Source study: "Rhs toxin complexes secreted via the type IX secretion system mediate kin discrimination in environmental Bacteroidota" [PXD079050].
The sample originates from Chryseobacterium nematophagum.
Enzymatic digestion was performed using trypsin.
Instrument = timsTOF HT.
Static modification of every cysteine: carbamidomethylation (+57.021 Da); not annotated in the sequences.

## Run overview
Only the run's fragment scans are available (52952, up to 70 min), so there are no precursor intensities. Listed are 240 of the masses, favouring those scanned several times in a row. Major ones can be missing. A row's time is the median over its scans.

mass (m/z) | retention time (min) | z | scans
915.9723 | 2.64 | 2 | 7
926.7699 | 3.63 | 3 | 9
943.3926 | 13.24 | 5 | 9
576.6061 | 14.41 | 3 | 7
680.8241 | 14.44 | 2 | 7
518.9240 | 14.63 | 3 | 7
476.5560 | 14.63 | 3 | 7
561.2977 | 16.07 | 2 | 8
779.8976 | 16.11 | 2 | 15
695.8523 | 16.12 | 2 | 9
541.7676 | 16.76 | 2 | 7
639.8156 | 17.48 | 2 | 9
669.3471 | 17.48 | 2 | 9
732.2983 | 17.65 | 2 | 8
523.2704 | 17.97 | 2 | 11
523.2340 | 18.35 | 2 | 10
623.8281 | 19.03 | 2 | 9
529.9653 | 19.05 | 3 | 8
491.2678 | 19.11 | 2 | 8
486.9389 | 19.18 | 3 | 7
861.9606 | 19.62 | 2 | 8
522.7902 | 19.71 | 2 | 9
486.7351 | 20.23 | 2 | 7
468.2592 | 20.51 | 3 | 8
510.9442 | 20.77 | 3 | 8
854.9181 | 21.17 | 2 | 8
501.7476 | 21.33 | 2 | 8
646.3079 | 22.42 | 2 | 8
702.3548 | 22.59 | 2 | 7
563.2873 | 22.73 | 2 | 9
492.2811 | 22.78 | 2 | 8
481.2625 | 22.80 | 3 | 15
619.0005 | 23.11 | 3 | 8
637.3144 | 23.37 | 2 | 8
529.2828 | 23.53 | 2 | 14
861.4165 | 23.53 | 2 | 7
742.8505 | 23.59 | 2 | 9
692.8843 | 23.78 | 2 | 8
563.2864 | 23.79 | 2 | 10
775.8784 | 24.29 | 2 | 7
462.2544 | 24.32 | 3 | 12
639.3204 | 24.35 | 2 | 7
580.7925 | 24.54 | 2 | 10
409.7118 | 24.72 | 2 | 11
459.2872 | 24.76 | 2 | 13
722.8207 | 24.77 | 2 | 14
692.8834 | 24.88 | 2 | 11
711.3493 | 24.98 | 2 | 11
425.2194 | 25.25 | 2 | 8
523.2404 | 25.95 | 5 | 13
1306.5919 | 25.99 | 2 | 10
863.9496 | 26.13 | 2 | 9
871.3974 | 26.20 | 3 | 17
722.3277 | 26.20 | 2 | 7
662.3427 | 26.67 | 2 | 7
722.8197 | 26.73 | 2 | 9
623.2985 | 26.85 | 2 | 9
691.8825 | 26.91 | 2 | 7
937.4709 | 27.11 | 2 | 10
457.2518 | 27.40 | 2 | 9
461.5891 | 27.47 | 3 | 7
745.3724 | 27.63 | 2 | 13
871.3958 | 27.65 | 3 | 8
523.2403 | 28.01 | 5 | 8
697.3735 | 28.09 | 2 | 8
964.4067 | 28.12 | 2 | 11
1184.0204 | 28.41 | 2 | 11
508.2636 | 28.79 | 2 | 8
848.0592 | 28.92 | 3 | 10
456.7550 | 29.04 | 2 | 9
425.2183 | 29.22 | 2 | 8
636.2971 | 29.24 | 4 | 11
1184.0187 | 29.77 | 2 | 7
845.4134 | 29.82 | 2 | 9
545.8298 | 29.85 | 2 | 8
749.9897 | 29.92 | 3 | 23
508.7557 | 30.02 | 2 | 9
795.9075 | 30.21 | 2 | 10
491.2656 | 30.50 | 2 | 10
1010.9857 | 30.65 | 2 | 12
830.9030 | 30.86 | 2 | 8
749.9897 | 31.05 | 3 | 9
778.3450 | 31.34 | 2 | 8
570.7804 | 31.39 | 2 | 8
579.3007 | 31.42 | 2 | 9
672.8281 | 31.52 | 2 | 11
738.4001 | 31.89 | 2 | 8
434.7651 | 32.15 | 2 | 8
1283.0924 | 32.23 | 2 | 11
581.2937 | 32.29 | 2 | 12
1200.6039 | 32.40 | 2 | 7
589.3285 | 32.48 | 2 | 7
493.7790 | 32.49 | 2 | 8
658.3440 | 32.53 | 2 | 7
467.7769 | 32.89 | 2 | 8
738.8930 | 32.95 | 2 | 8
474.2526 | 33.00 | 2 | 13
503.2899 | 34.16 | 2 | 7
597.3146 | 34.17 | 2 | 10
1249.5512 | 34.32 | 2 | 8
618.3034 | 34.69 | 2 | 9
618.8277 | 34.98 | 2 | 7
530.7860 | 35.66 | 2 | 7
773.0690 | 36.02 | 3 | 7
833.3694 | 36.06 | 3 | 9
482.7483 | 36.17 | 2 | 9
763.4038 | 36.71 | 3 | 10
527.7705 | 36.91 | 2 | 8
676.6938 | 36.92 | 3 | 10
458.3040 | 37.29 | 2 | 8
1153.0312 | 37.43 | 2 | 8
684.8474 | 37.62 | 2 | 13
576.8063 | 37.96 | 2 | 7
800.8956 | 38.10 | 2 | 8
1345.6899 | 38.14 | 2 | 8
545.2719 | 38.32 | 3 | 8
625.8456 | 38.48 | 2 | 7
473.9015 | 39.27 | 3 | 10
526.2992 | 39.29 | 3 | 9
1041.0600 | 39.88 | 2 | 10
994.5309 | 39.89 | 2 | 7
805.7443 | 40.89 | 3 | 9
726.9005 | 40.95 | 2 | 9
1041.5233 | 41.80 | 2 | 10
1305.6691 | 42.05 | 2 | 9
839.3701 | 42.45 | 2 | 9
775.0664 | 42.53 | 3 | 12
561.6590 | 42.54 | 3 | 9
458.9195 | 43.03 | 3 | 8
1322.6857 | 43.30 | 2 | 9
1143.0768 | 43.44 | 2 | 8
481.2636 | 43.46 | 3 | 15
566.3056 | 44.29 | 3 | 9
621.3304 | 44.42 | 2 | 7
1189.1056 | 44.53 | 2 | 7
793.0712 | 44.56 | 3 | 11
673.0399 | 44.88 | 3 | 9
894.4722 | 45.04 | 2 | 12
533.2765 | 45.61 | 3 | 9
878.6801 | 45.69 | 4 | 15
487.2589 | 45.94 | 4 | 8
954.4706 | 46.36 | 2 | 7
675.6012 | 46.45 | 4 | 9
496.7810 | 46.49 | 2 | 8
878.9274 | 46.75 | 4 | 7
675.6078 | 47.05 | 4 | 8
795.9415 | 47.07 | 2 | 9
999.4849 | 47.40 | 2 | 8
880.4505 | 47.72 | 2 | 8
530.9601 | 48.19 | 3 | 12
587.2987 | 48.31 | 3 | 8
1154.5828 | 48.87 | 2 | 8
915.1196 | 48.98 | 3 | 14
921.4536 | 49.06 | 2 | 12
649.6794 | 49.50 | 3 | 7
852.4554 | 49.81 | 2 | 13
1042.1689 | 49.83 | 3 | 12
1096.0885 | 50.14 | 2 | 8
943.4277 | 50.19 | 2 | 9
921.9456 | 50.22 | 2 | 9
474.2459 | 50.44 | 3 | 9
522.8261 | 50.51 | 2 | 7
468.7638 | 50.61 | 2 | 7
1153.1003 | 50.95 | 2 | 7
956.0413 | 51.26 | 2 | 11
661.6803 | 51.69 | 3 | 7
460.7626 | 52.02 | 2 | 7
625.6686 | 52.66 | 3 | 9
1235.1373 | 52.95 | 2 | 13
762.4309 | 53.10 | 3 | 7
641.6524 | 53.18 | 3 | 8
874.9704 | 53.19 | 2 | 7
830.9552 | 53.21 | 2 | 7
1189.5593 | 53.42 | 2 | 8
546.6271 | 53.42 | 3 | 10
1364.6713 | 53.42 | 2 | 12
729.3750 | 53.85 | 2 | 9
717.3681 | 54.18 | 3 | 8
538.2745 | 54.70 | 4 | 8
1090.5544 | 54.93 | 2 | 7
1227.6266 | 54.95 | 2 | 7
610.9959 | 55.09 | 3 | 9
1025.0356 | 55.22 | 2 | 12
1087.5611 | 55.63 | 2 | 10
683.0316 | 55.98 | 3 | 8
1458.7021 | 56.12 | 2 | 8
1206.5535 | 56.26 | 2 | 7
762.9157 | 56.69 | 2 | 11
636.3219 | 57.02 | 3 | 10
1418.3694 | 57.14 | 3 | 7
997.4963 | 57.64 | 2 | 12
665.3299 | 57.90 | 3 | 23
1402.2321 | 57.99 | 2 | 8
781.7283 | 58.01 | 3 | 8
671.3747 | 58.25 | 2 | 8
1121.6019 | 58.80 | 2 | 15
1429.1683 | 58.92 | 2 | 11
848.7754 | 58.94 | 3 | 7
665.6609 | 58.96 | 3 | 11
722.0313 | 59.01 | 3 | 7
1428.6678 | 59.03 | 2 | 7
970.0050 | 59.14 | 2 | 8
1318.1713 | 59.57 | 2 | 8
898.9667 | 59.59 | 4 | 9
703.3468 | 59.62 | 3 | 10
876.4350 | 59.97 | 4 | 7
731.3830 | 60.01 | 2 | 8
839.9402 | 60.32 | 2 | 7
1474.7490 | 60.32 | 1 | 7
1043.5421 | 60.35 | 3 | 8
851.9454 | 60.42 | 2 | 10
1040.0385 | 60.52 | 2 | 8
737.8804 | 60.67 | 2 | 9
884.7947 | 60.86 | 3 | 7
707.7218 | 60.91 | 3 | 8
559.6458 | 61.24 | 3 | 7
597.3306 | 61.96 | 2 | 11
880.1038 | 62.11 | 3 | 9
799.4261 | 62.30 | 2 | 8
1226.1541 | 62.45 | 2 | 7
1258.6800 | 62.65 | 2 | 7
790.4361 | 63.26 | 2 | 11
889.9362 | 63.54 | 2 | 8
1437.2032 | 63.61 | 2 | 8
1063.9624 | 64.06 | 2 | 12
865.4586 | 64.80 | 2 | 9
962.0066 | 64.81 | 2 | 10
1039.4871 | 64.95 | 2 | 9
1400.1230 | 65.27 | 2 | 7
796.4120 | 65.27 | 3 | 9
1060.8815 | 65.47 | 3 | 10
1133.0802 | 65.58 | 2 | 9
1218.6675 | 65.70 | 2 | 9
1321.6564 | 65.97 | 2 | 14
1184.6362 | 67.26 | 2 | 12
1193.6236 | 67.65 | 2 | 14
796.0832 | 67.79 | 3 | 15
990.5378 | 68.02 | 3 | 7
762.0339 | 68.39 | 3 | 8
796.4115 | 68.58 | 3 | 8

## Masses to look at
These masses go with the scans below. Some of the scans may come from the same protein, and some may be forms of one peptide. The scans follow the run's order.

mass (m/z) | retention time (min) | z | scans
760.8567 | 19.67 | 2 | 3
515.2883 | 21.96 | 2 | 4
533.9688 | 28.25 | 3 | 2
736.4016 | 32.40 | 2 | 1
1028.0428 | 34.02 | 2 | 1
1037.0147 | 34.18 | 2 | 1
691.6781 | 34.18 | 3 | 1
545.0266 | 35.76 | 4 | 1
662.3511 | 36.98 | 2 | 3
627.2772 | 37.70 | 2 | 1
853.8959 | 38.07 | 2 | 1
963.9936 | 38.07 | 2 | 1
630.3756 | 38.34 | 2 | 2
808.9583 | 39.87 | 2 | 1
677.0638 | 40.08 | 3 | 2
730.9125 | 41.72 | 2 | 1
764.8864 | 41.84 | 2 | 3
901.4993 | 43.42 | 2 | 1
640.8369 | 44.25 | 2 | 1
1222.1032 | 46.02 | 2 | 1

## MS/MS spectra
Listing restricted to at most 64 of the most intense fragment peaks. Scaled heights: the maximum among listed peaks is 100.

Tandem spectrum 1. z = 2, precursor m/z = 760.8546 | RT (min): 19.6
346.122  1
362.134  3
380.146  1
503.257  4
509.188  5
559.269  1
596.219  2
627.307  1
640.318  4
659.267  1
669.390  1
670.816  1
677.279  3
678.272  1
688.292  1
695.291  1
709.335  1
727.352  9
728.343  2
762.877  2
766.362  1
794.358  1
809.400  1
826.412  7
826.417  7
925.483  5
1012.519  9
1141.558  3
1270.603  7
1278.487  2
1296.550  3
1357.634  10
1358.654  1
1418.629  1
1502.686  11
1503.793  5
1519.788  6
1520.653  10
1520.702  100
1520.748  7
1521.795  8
Labelled peaks: [(503.257, "y4"), (640.318, "y5"), (727.352, "y6"), (826.417, "y7"), (925.483, "y8"), (1012.519, "y9"), (1141.558, "y10"), (1270.603, "y11"), (1357.634, "y12"), (380.146, "b3"), (509.188, "b4"), (596.219, "b5"), (695.291, "b6"), (794.358, "b7"), (709.335, "y6-18"), (362.134, "b3-18"), (677.279, "b6-18"), (766.362, "a7"), (1520.702, "parent"), (346.122, "internal SEE")]
Match: YSEESVVSHNQNK, 0.99
Source protein: Thymidine kinase (tdk, A0A3M7TC34)

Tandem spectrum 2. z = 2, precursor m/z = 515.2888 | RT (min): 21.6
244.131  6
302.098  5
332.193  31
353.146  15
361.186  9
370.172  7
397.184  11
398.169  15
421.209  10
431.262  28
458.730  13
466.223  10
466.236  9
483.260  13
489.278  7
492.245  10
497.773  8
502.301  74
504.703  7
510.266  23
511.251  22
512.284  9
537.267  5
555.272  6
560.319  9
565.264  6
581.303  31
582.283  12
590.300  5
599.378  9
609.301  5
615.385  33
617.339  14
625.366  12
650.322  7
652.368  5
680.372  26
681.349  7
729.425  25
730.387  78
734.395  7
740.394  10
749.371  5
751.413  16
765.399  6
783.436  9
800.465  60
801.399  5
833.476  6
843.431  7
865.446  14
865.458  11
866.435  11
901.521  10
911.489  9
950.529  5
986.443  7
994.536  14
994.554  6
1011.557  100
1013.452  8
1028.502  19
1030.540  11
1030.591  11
Labelled peaks: [(332.193, "y3"), (431.262, "y4"), (502.301, "y5"), (615.385, "y6"), (729.425, "y7"), (800.465, "y8"), (901.521, "y9"), (244.131, "y2-17"), (783.436, "y8-17"), (397.184, "b4-18"), (398.169, "b4-17"), (510.266, "b5-18"), (511.251, "b5-17"), (581.303, "b6-18"), (680.372, "b7-18"), (751.413, "b8-18"), (865.458, "b9-18"), (866.435, "b9-17")]
Match: QTANIAVANK, 0.99
Source protein: DUF3324 domain-containing protein (D1632_18080, A0A3M7L871)

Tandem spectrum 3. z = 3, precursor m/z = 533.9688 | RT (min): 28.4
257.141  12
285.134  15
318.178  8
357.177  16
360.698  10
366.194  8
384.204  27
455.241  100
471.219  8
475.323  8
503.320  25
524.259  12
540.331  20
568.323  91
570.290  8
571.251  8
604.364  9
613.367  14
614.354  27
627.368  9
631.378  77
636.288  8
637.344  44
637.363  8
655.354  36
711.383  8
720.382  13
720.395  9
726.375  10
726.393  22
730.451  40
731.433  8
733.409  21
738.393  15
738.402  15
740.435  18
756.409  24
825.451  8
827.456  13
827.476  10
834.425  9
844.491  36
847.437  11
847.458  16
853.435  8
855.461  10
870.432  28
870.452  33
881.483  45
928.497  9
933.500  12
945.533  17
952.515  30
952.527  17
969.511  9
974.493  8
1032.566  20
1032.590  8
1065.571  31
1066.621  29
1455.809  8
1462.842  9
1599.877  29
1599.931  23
Labelled peaks: [(503.320, "y4"), (631.378, "y5"), (730.451, "y6"), (844.491, "y7"), (945.533, "y8"), (1032.566, "y9"), (1462.842, "y13"), (285.134, "b2"), (384.204, "b3"), (455.241, "b4"), (568.323, "b5"), (655.354, "b6"), (756.409, "b7"), (870.452, "b8"), (969.511, "b9"), (613.367, "y5-18"), (614.354, "y5-17"), (827.456, "y7-17"), (928.497, "y8-17"), (366.194, "b3-18"), (637.344, "b6-18"), (738.393, "b7-18"), (853.435, "b8-17"), (257.141, "a2"), (540.331, "a5"), (357.177, "internal VQE"), (471.219, "internal NVQE")]
Match: HFVALSTNVQEVKK, 0.99
Source protein: Glucose-6-phosphate isomerase (pgi, A0A3M7LCY7)

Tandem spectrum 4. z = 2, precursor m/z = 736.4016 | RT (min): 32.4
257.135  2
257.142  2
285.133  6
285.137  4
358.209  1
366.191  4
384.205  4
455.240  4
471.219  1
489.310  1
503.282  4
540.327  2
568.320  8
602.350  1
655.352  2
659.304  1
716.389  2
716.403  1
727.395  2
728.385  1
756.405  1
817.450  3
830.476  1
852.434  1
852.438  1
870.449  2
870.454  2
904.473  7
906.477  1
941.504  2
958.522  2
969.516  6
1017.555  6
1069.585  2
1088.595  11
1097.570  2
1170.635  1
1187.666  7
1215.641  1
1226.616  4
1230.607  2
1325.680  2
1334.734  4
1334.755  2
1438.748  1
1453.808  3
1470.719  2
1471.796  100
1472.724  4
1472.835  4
Against scan 3, the neutral mass is about 128.10 Da lighter. Shared peaks include scan 3's b2, b3, b4, b5, b6, b7, b8 and b9. Moved by the same mass: scan 3's y5 to 503.282 (y4 here), y6 to 602.350 (y5 here), y7 to 716.389 (y6 here), y8 to 817.450 (y7 here), y9 to 904.473 (y8 here).
Labelled peaks: [(503.282, "y4"), (602.350, "y5"), (716.389, "y6"), (817.450, "y7"), (904.473, "y8"), (1017.555, "y9"), (1088.595, "y10"), (1187.666, "y11"), (1334.734, "y12"), (285.133, "b2"), (384.205, "b3"), (455.240, "b4"), (568.320, "b5"), (655.352, "b6"), (756.405, "b7"), (870.449, "b8"), (969.516, "b9"), (1097.570, "b10"), (1226.616, "b11"), (1325.680, "b12"), (1170.635, "y11-17"), (366.191, "b3-18"), (852.438, "b8-18"), (257.142, "a2"), (540.327, "a5"), (1069.585, "a10"), (727.395, "parent-18(2+)"), (1471.796, "parent"), (471.219, "internal NVQE")]
Match: HFVALSTNVQEVK, 0.99
Source protein: Glucose-6-phosphate isomerase (pgi, A0A3M7LCY7)

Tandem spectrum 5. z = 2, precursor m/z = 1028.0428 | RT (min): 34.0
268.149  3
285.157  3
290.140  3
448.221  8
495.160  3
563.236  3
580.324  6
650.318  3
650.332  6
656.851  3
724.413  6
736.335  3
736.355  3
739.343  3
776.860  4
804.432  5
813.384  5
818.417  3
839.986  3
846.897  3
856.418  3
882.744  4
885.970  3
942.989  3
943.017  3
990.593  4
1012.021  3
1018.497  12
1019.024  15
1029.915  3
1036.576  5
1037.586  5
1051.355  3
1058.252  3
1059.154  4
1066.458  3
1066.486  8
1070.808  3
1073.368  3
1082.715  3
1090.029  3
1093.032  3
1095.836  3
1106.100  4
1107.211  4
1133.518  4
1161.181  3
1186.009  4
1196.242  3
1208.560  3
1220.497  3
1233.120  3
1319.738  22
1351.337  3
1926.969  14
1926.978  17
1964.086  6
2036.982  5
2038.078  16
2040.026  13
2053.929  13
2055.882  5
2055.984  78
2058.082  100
Labelled peaks: [(580.324, "y4"), (1036.576, "y8"), (1319.738, "y11"), (724.413, "y12(2+)"), (804.432, "y13(2+)"), (885.970, "y14(2+)"), (285.157, "b3"), (448.221, "b4"), (736.335, "b6"), (1019.024, "parent-18(2+)"), (1037.586, "y8+i")]
Match: GNLYCKPSVTIEIYNRK, 0.90
Source protein: DUF3324 domain-containing protein (D1632_18080, A0A3M7L871)

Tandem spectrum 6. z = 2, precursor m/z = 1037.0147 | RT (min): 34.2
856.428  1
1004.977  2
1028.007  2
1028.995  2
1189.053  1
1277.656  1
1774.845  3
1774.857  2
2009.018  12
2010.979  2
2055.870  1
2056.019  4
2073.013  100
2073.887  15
Labelled peaks: [(1774.845, "y15"), (1028.007, "parent-18(2+)"), (2073.013, "parent")]
Match: NAIFGM[+15.9949]FSGDKINETEKR, 0.60
Source protein: Glucose-6-phosphate isomerase (pgi, A0A3M7LCY7), if the peptide is right

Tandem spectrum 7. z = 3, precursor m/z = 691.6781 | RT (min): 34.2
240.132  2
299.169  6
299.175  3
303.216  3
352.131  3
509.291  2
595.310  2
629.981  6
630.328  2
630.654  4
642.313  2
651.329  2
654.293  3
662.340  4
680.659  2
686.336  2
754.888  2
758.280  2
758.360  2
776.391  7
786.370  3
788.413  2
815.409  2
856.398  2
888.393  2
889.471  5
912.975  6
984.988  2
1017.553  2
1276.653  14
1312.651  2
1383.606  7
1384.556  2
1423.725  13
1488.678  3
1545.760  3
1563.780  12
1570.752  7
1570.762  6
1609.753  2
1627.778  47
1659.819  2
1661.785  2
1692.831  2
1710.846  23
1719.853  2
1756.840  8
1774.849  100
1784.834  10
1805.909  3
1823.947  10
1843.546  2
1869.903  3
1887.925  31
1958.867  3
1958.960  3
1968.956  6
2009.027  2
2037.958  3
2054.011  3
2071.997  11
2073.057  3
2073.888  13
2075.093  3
Labelled peaks: [(303.216, "y2"), (662.340, "y5"), (776.391, "y6"), (889.471, "y7"), (1017.553, "y8"), (509.291, "y8(2+)"), (595.310, "y10(2+)"), (1276.653, "y11"), (1423.725, "y12"), (1570.752, "y13"), (1627.778, "y14"), (1774.849, "y15"), (1887.925, "y16"), (629.981, "y16(3+)"), (1958.960, "y17"), (299.169, "b3"), (1563.780, "y14-64"), (1609.753, "y14-18"), (1710.846, "y15-64"), (1756.840, "y15-18"), (1869.903, "y16-18"), (352.131, "internal FGM[+15.9949]")]
Match: NAIFGM[+15.9949]FSGDKINETEKR, 0.99
Source protein: Glucose-6-phosphate isomerase (pgi, A0A3M7LCY7)

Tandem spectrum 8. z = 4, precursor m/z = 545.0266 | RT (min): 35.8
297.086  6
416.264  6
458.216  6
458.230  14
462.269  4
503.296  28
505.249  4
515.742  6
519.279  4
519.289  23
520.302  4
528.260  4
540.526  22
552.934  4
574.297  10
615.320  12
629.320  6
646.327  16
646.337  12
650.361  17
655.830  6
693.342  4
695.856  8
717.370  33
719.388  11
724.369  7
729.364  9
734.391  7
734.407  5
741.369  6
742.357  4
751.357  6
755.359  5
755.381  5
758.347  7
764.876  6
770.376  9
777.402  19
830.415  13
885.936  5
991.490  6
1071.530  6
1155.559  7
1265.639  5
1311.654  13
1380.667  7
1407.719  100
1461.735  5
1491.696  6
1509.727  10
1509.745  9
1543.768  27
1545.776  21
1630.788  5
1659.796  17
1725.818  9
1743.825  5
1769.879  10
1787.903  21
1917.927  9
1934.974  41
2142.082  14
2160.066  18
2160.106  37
Labelled peaks: [(416.264, "y3"), (503.296, "y4"), (650.361, "y5"), (655.830, "y10(2+)"), (1407.719, "y11"), (1659.796, "y13"), (830.415, "y13(2+)"), (1787.903, "y14"), (1934.974, "y15"), (770.376, "b6"), (695.856, "y11-17(2+)"), (1769.879, "y14-18"), (885.936, "y14-17(2+)"), (1917.927, "y15-17"), (615.320, "b5-18"), (1380.667, "b11-18"), (1509.727, "b12-18"), (755.359, "b12-18(2+)"), (1743.825, "b14-18"), (540.526, "parent-18(4+)"), (528.260, "internal FKDH"), (629.320, "internal PNRFN")]
Match: ELFKDHPNRFNEFSLQR, 0.99
Source protein: Glucose-6-phosphate isomerase (pgi, A0A3M7LCY7)

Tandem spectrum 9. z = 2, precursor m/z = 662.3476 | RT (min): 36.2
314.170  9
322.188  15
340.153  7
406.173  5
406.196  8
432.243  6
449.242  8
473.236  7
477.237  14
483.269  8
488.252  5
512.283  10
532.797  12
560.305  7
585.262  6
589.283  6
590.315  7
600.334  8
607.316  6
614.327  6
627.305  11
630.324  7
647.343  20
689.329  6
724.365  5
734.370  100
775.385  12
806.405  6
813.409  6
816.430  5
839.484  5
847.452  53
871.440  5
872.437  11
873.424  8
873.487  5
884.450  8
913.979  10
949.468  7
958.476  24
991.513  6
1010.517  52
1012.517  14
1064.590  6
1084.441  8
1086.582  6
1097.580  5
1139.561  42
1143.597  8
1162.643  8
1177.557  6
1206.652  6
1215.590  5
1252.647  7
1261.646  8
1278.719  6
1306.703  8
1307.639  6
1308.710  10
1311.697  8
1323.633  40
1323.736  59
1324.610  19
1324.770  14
Labelled peaks: [(432.243, "y4"), (560.305, "y5"), (647.343, "y6"), (734.370, "y7"), (847.452, "y8"), (1010.517, "y9"), (1139.561, "y10"), (1252.647, "y11"), (314.170, "b3"), (477.237, "b4"), (590.315, "b5"), (949.468, "b9"), (449.242, "a4"), (406.196, "internal LEY")]
Match: ALEYLSSQGLKD, 0.99
Source protein: Rhodanese-like domain-containing protein (D1632_14205, A0A3M7L805)

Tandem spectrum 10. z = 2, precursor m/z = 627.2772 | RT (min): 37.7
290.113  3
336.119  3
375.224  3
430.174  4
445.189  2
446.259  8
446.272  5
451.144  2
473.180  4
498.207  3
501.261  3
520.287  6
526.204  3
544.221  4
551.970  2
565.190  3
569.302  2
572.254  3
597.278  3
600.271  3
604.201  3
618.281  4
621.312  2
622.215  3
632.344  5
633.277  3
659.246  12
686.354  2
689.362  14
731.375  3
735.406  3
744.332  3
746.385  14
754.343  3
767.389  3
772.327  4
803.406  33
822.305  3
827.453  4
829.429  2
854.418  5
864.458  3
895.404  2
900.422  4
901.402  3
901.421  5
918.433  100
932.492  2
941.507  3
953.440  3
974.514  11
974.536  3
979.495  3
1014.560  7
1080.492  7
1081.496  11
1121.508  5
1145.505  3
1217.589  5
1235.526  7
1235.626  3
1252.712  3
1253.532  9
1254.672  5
Labelled peaks: [(375.224, "y3"), (446.259, "y4"), (632.344, "y5"), (689.362, "y6"), (746.385, "y7"), (803.406, "y8"), (918.433, "y9"), (1081.496, "y10"), (336.119, "b3"), (451.144, "b4"), (565.190, "b6"), (622.215, "b7"), (900.422, "y9-18"), (901.402, "y9-17"), (604.201, "b7-18"), (430.174, "internal GWAD"), (901.421, "y9-18+i")]
Match: DGYN[+0.9840]GGGWADLK, 0.99
Source protein: Rhodanese-like domain-containing protein (D1632_14205, A0A3M7L805)

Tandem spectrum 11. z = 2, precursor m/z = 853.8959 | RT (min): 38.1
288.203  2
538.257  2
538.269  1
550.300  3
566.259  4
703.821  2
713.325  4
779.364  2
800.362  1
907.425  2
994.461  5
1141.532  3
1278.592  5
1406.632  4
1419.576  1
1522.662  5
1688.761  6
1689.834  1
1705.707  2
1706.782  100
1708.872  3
Labelled peaks: [(288.203, "y2"), (550.300, "y4"), (779.364, "y6"), (907.425, "y7"), (994.461, "y8"), (1141.532, "y9"), (1278.592, "y10"), (1522.662, "y12"), (566.259, "b5"), (713.325, "b6"), (800.362, "b7"), (1419.576, "b12"), (1706.782, "parent")]
Match: ALDEHFSQNDFDLR, 0.99
Source protein: Glucose-6-phosphate isomerase (pgi, A0A3M7LCY7)

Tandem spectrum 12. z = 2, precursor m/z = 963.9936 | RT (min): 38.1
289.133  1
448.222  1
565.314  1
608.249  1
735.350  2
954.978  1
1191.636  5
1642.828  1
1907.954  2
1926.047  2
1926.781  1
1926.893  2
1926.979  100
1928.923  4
Compared with scan 5, this peptide measures about 128.10 Da lighter. Shared peaks include scan 5's b4. Moved by the same mass: scan 5's b6 to 608.249 (b5 here), y11 to 1191.636 (y10 here).
Labelled peaks: [(565.314, "y4"), (1191.636, "y10"), (1642.828, "y13"), (448.222, "b4"), (608.249, "b5"), (954.978, "parent-18(2+)"), (1926.979, "parent")]
Match: GNLYCKPSVTIEIYNR, 0.90
Source protein: DUF3324 domain-containing protein (D1632_18080, A0A3M7L871)

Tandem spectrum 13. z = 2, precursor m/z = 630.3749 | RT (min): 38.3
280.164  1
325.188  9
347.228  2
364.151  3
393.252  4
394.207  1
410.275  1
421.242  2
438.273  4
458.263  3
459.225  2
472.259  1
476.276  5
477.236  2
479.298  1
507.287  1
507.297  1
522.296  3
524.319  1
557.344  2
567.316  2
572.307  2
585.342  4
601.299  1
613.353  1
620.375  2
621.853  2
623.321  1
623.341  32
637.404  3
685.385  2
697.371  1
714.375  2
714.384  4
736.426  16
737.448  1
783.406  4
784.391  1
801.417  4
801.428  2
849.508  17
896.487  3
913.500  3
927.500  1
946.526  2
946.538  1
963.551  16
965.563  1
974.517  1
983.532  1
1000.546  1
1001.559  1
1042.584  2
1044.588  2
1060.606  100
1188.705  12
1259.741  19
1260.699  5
Labelled peaks: [(347.228, "y3"), (476.276, "y4"), (623.341, "y5"), (736.426, "y6"), (849.508, "y7"), (963.551, "y8"), (1060.606, "y9"), (1188.705, "y10"), (524.319, "b5"), (637.404, "b6"), (1000.546, "b9"), (458.263, "y4-18"), (946.526, "y8-17"), (1042.584, "y9-18"), (522.296, "y9-17(2+)"), (280.164, "b3-17"), (394.207, "b4-17"), (507.297, "b5-17"), (620.375, "b6-17"), (896.487, "b8-17"), (621.853, "parent-17(2+)"), (1259.741, "parent"), (325.188, "internal PNL"), (364.151, "internal FES"), (438.273, "internal PNLI"), (477.236, "internal IFES"), (585.342, "internal PNLIF"), (714.384, "internal PNLIFE")]
Match: AKPNLIFESIK, 0.99
Source protein: DUF3324 domain-containing protein (D1632_18080, A0A3M7L871)

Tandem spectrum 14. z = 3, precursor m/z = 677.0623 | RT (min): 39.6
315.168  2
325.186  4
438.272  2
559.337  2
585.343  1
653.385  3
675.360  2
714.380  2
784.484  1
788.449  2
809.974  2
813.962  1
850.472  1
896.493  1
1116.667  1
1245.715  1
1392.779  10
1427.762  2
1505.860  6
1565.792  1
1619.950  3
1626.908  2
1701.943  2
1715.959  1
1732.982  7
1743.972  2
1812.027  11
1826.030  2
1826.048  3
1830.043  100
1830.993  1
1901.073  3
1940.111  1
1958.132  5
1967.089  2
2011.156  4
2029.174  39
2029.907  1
Compared with scan 13, the neutral mass is about 769.43 Da heavier. Moved by the same mass: that scan's y3 to 1116.667 (y10 here), y4 to 1245.715 (y11 here), y5 to 1392.779 (y12 here), y6 to 1505.860 (y13 here), y8 to 1732.982 (y15 here).
Labelled peaks: [(675.360, "y6"), (788.449, "y7"), (1116.667, "y10"), (1245.715, "y11"), (1392.779, "y12"), (1505.860, "y13"), (809.974, "y14(2+)"), (1732.982, "y15"), (1830.043, "y16"), (1958.132, "y17"), (653.385, "y17(3+)"), (784.484, "b7"), (1826.048, "b16"), (315.168, "y3-18"), (1715.959, "y15-17"), (1812.027, "y16-18"), (1940.111, "y17-18"), (896.493, "b8-17"), (2029.174, "parent"), (325.186, "internal PNL"), (438.272, "internal PNLI"), (585.343, "internal PNLIF"), (714.380, "internal PNLIFE")]
Match: AKPNLIFESIKIDKVEGK, 0.99
Source protein: DUF3324 domain-containing protein (D1632_18080, A0A3M7L871)

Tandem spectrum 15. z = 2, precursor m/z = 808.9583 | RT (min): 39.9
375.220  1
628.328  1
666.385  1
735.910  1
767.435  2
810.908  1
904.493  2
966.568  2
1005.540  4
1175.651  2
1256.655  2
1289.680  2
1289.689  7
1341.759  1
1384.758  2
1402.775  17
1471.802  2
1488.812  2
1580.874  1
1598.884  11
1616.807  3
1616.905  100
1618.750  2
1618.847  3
Labelled peaks: [(666.385, "y5"), (767.435, "y6"), (904.493, "y7"), (1005.540, "y8"), (1175.651, "y10"), (1289.689, "y11"), (1402.775, "y12"), (1341.759, "b12"), (735.910, "b13(2+)"), (1384.758, "y12-18"), (1616.905, "parent")]
Match: TILNGLTHTYKVEK, 0.99
Source protein: DUF3324 domain-containing protein (D1632_18080, A0A3M7L871)

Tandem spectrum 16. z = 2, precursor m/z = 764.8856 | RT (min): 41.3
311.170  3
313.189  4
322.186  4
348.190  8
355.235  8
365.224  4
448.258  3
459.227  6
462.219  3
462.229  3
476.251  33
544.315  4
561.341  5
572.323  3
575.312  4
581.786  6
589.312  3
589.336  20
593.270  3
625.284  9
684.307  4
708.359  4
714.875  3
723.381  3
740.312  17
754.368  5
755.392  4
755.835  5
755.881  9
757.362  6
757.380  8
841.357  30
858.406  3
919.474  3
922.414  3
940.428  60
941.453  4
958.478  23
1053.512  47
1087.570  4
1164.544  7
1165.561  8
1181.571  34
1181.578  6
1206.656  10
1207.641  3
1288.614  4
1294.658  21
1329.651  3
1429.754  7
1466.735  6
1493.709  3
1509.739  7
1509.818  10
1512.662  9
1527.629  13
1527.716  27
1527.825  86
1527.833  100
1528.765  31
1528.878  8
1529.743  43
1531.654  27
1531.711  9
Labelled peaks: [(462.219, "y4"), (625.284, "y5"), (740.312, "y6"), (841.357, "y7"), (940.428, "y8"), (1053.512, "y9"), (1181.571, "y10"), (1294.658, "y11"), (348.190, "b3"), (476.251, "b4"), (589.336, "b5"), (922.414, "y8-18"), (459.227, "b4-17"), (448.258, "a4"), (561.341, "a5"), (755.881, "parent-18(2+)"), (1528.765, "parent"), (313.189, "internal AIQ"), (355.235, "internal IQI")]
Match: YAIQIVTDYDAEK, 0.99
Source protein: DUF3324 domain-containing protein (D1632_18080, A0A3M7L871)

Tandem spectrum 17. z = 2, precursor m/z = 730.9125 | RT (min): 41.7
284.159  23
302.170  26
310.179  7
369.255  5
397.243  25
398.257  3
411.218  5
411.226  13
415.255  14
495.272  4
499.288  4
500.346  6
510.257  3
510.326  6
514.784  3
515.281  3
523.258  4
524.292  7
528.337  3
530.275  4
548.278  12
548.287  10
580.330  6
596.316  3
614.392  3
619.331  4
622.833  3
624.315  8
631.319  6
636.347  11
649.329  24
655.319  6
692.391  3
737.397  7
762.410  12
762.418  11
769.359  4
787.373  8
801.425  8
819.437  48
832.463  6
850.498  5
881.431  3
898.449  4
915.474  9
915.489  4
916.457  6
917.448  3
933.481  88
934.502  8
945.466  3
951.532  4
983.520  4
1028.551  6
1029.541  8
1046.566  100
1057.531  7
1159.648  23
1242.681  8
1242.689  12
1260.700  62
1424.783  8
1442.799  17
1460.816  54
Labelled peaks: [(310.179, "y2"), (411.226, "y3"), (548.287, "y4"), (649.329, "y5"), (762.418, "y6"), (819.437, "y7"), (933.481, "y8"), (1046.566, "y9"), (1159.648, "y10"), (580.330, "y10(2+)"), (1260.700, "y11"), (302.170, "b3"), (415.255, "b4"), (528.337, "b5"), (530.275, "y4-18"), (631.319, "y5-18"), (801.425, "y7-18"), (915.474, "y8-18"), (916.457, "y8-17"), (1028.551, "y9-18"), (1029.541, "y9-17"), (514.784, "y9-18(2+)"), (515.281, "y9-17(2+)"), (1242.681, "y11-18"), (284.159, "b3-18"), (397.243, "b4-18"), (510.326, "b5-18"), (500.346, "a5"), (1460.816, "parent")]
Match: SITILNGLTHTYK, 0.99
Source protein: DUF3324 domain-containing protein (D1632_18080, A0A3M7L871)

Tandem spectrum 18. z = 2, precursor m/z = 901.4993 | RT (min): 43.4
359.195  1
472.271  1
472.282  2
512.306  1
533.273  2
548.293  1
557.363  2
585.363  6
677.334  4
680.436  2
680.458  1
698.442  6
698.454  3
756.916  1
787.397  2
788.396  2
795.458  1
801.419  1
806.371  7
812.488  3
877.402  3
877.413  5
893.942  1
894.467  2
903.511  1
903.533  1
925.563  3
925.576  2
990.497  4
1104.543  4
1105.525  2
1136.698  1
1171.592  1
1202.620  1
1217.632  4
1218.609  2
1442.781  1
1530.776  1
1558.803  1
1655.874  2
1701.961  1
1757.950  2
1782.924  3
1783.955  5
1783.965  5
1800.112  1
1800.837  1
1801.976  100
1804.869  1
Labelled peaks: [(548.293, "y4"), (677.334, "y5"), (806.371, "y6"), (877.413, "y7"), (990.497, "y8"), (1104.543, "y9"), (1217.632, "y10"), (359.195, "b3"), (472.282, "b4"), (585.363, "b5"), (698.442, "b6"), (812.488, "b7"), (925.576, "b8"), (1655.874, "b14"), (680.436, "b6-18"), (795.458, "b7-17"), (1801.976, "parent")]
Match: TKELLLNLAEECQLK, 0.99
Source protein: Glucose-6-phosphate isomerase (pgi, A0A3M7LCY7)

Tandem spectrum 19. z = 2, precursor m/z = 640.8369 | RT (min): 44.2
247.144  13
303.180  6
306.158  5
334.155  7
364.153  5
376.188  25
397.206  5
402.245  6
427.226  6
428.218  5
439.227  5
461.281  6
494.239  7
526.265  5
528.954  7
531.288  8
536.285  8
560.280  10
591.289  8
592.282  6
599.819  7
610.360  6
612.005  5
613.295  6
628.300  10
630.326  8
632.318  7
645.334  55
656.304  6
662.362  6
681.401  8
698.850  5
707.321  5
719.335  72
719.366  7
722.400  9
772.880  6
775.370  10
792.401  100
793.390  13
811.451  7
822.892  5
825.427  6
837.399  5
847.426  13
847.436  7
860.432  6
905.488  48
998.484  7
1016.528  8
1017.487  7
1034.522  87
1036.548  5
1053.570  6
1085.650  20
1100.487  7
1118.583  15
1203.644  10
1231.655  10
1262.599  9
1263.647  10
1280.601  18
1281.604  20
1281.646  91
Labelled peaks: [(303.180, "y2"), (402.245, "y3"), (531.288, "y4"), (645.334, "y5"), (792.401, "y6"), (905.488, "y7"), (1034.522, "y8"), (247.144, "b2"), (376.188, "b3"), (628.300, "y5-17"), (775.370, "y6-17"), (1016.528, "y8-18"), (1017.487, "y8-17"), (632.318, "parent-17(2+)")]
Match: FVELFNEVQR, 0.99
Source protein: Phosphoribosyl-ATP pyrophosphohydrolase (D1632_11035, A0A3M7LF24)

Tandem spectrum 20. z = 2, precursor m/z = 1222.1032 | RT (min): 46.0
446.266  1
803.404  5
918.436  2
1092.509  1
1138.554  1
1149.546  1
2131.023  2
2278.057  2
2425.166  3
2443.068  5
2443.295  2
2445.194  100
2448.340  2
Compared with scan 10, this peptide measures about 1189.65 Da heavier. The peaks in common include that scan's y4, y8 and y9.
Labelled peaks: [(446.266, "y4"), (803.404, "y8"), (918.436, "y9"), (1092.509, "b21(2+)")]
Match: ALEYLSSQGLKDGYN[+0.9840]GGGWADLK, 0.55
Source protein: Rhodanese-like domain-containing protein (D1632_14205, A0A3M7L805), if the peptide is right

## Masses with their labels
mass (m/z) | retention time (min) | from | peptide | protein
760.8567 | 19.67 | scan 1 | YSEESVVSHNQNK | tdk
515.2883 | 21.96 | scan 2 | QTANIAVANK | DUF3324 domain-containing protein (A0A3M7L871)
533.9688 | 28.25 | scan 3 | HFVALSTNVQEVKK | pgi
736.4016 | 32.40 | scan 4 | HFVALSTNVQEVK | pgi
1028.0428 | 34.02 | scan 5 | GNLYCKPSVTIEIYNRK | DUF3324 domain-containing protein (A0A3M7L871)
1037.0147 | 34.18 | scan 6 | NAIFGM[+15.9949]FSGDKINETEKR (uncertain) | pgi, if the peptide is right
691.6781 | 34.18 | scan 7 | NAIFGM[+15.9949]FSGDKINETEKR | pgi
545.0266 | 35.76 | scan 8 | ELFKDHPNRFNEFSLQR | pgi
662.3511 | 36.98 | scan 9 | ALEYLSSQGLKD | Rhodanese-like domain-containing protein (A0A3M7L805)
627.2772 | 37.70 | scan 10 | DGYN[+0.9840]GGGWADLK | Rhodanese-like domain-containing protein (A0A3M7L805)
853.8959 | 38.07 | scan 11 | ALDEHFSQNDFDLR | pgi
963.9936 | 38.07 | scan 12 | GNLYCKPSVTIEIYNR | DUF3324 domain-containing protein (A0A3M7L871)
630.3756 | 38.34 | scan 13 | AKPNLIFESIK | DUF3324 domain-containing protein (A0A3M7L871)
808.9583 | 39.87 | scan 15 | TILNGLTHTYKVEK | DUF3324 domain-containing protein (A0A3M7L871)
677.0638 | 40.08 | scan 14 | AKPNLIFESIKIDKVEGK | DUF3324 domain-containing protein (A0A3M7L871)
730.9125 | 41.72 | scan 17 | SITILNGLTHTYK | DUF3324 domain-containing protein (A0A3M7L871)
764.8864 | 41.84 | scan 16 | YAIQIVTDYDAEK | DUF3324 domain-containing protein (A0A3M7L871)
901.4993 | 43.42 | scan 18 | TKELLLNLAEECQLK | pgi
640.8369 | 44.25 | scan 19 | FVELFNEVQR | Phosphoribosyl-ATP pyrophosphohydrolase (A0A3M7LF24)
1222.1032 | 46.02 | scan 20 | ALEYLSSQGLKDGYN[+0.9840]GGGWADLK (uncertain) | Rhodanese-like domain-containing protein (A0A3M7L805), if the peptide is right

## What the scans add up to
- Scans 2, 5, 12, 13, 14, 15, 16 and 17: 8 peptides of DUF3324 domain-containing protein (D1632_18080, A0A3M7L871). These scans cover residues 21-36 and 149-206 of its 266 residues.
- Scans 3, 4, 7, 8, 11 and 18: 6 peptides of Glucose-6-phosphate isomerase (pgi, A0A3M7LCY7). These scans cover residues 15-45, 61-93 and 237-250 of its 546 residues. Scan 6 may belong here too.
- Scans 9 and 10: 2 peptides of Rhodanese-like domain-containing protein (D1632_14205, A0A3M7L805). These scans cover residues 67-89 of its 99 residues. Scan 20 may belong here too.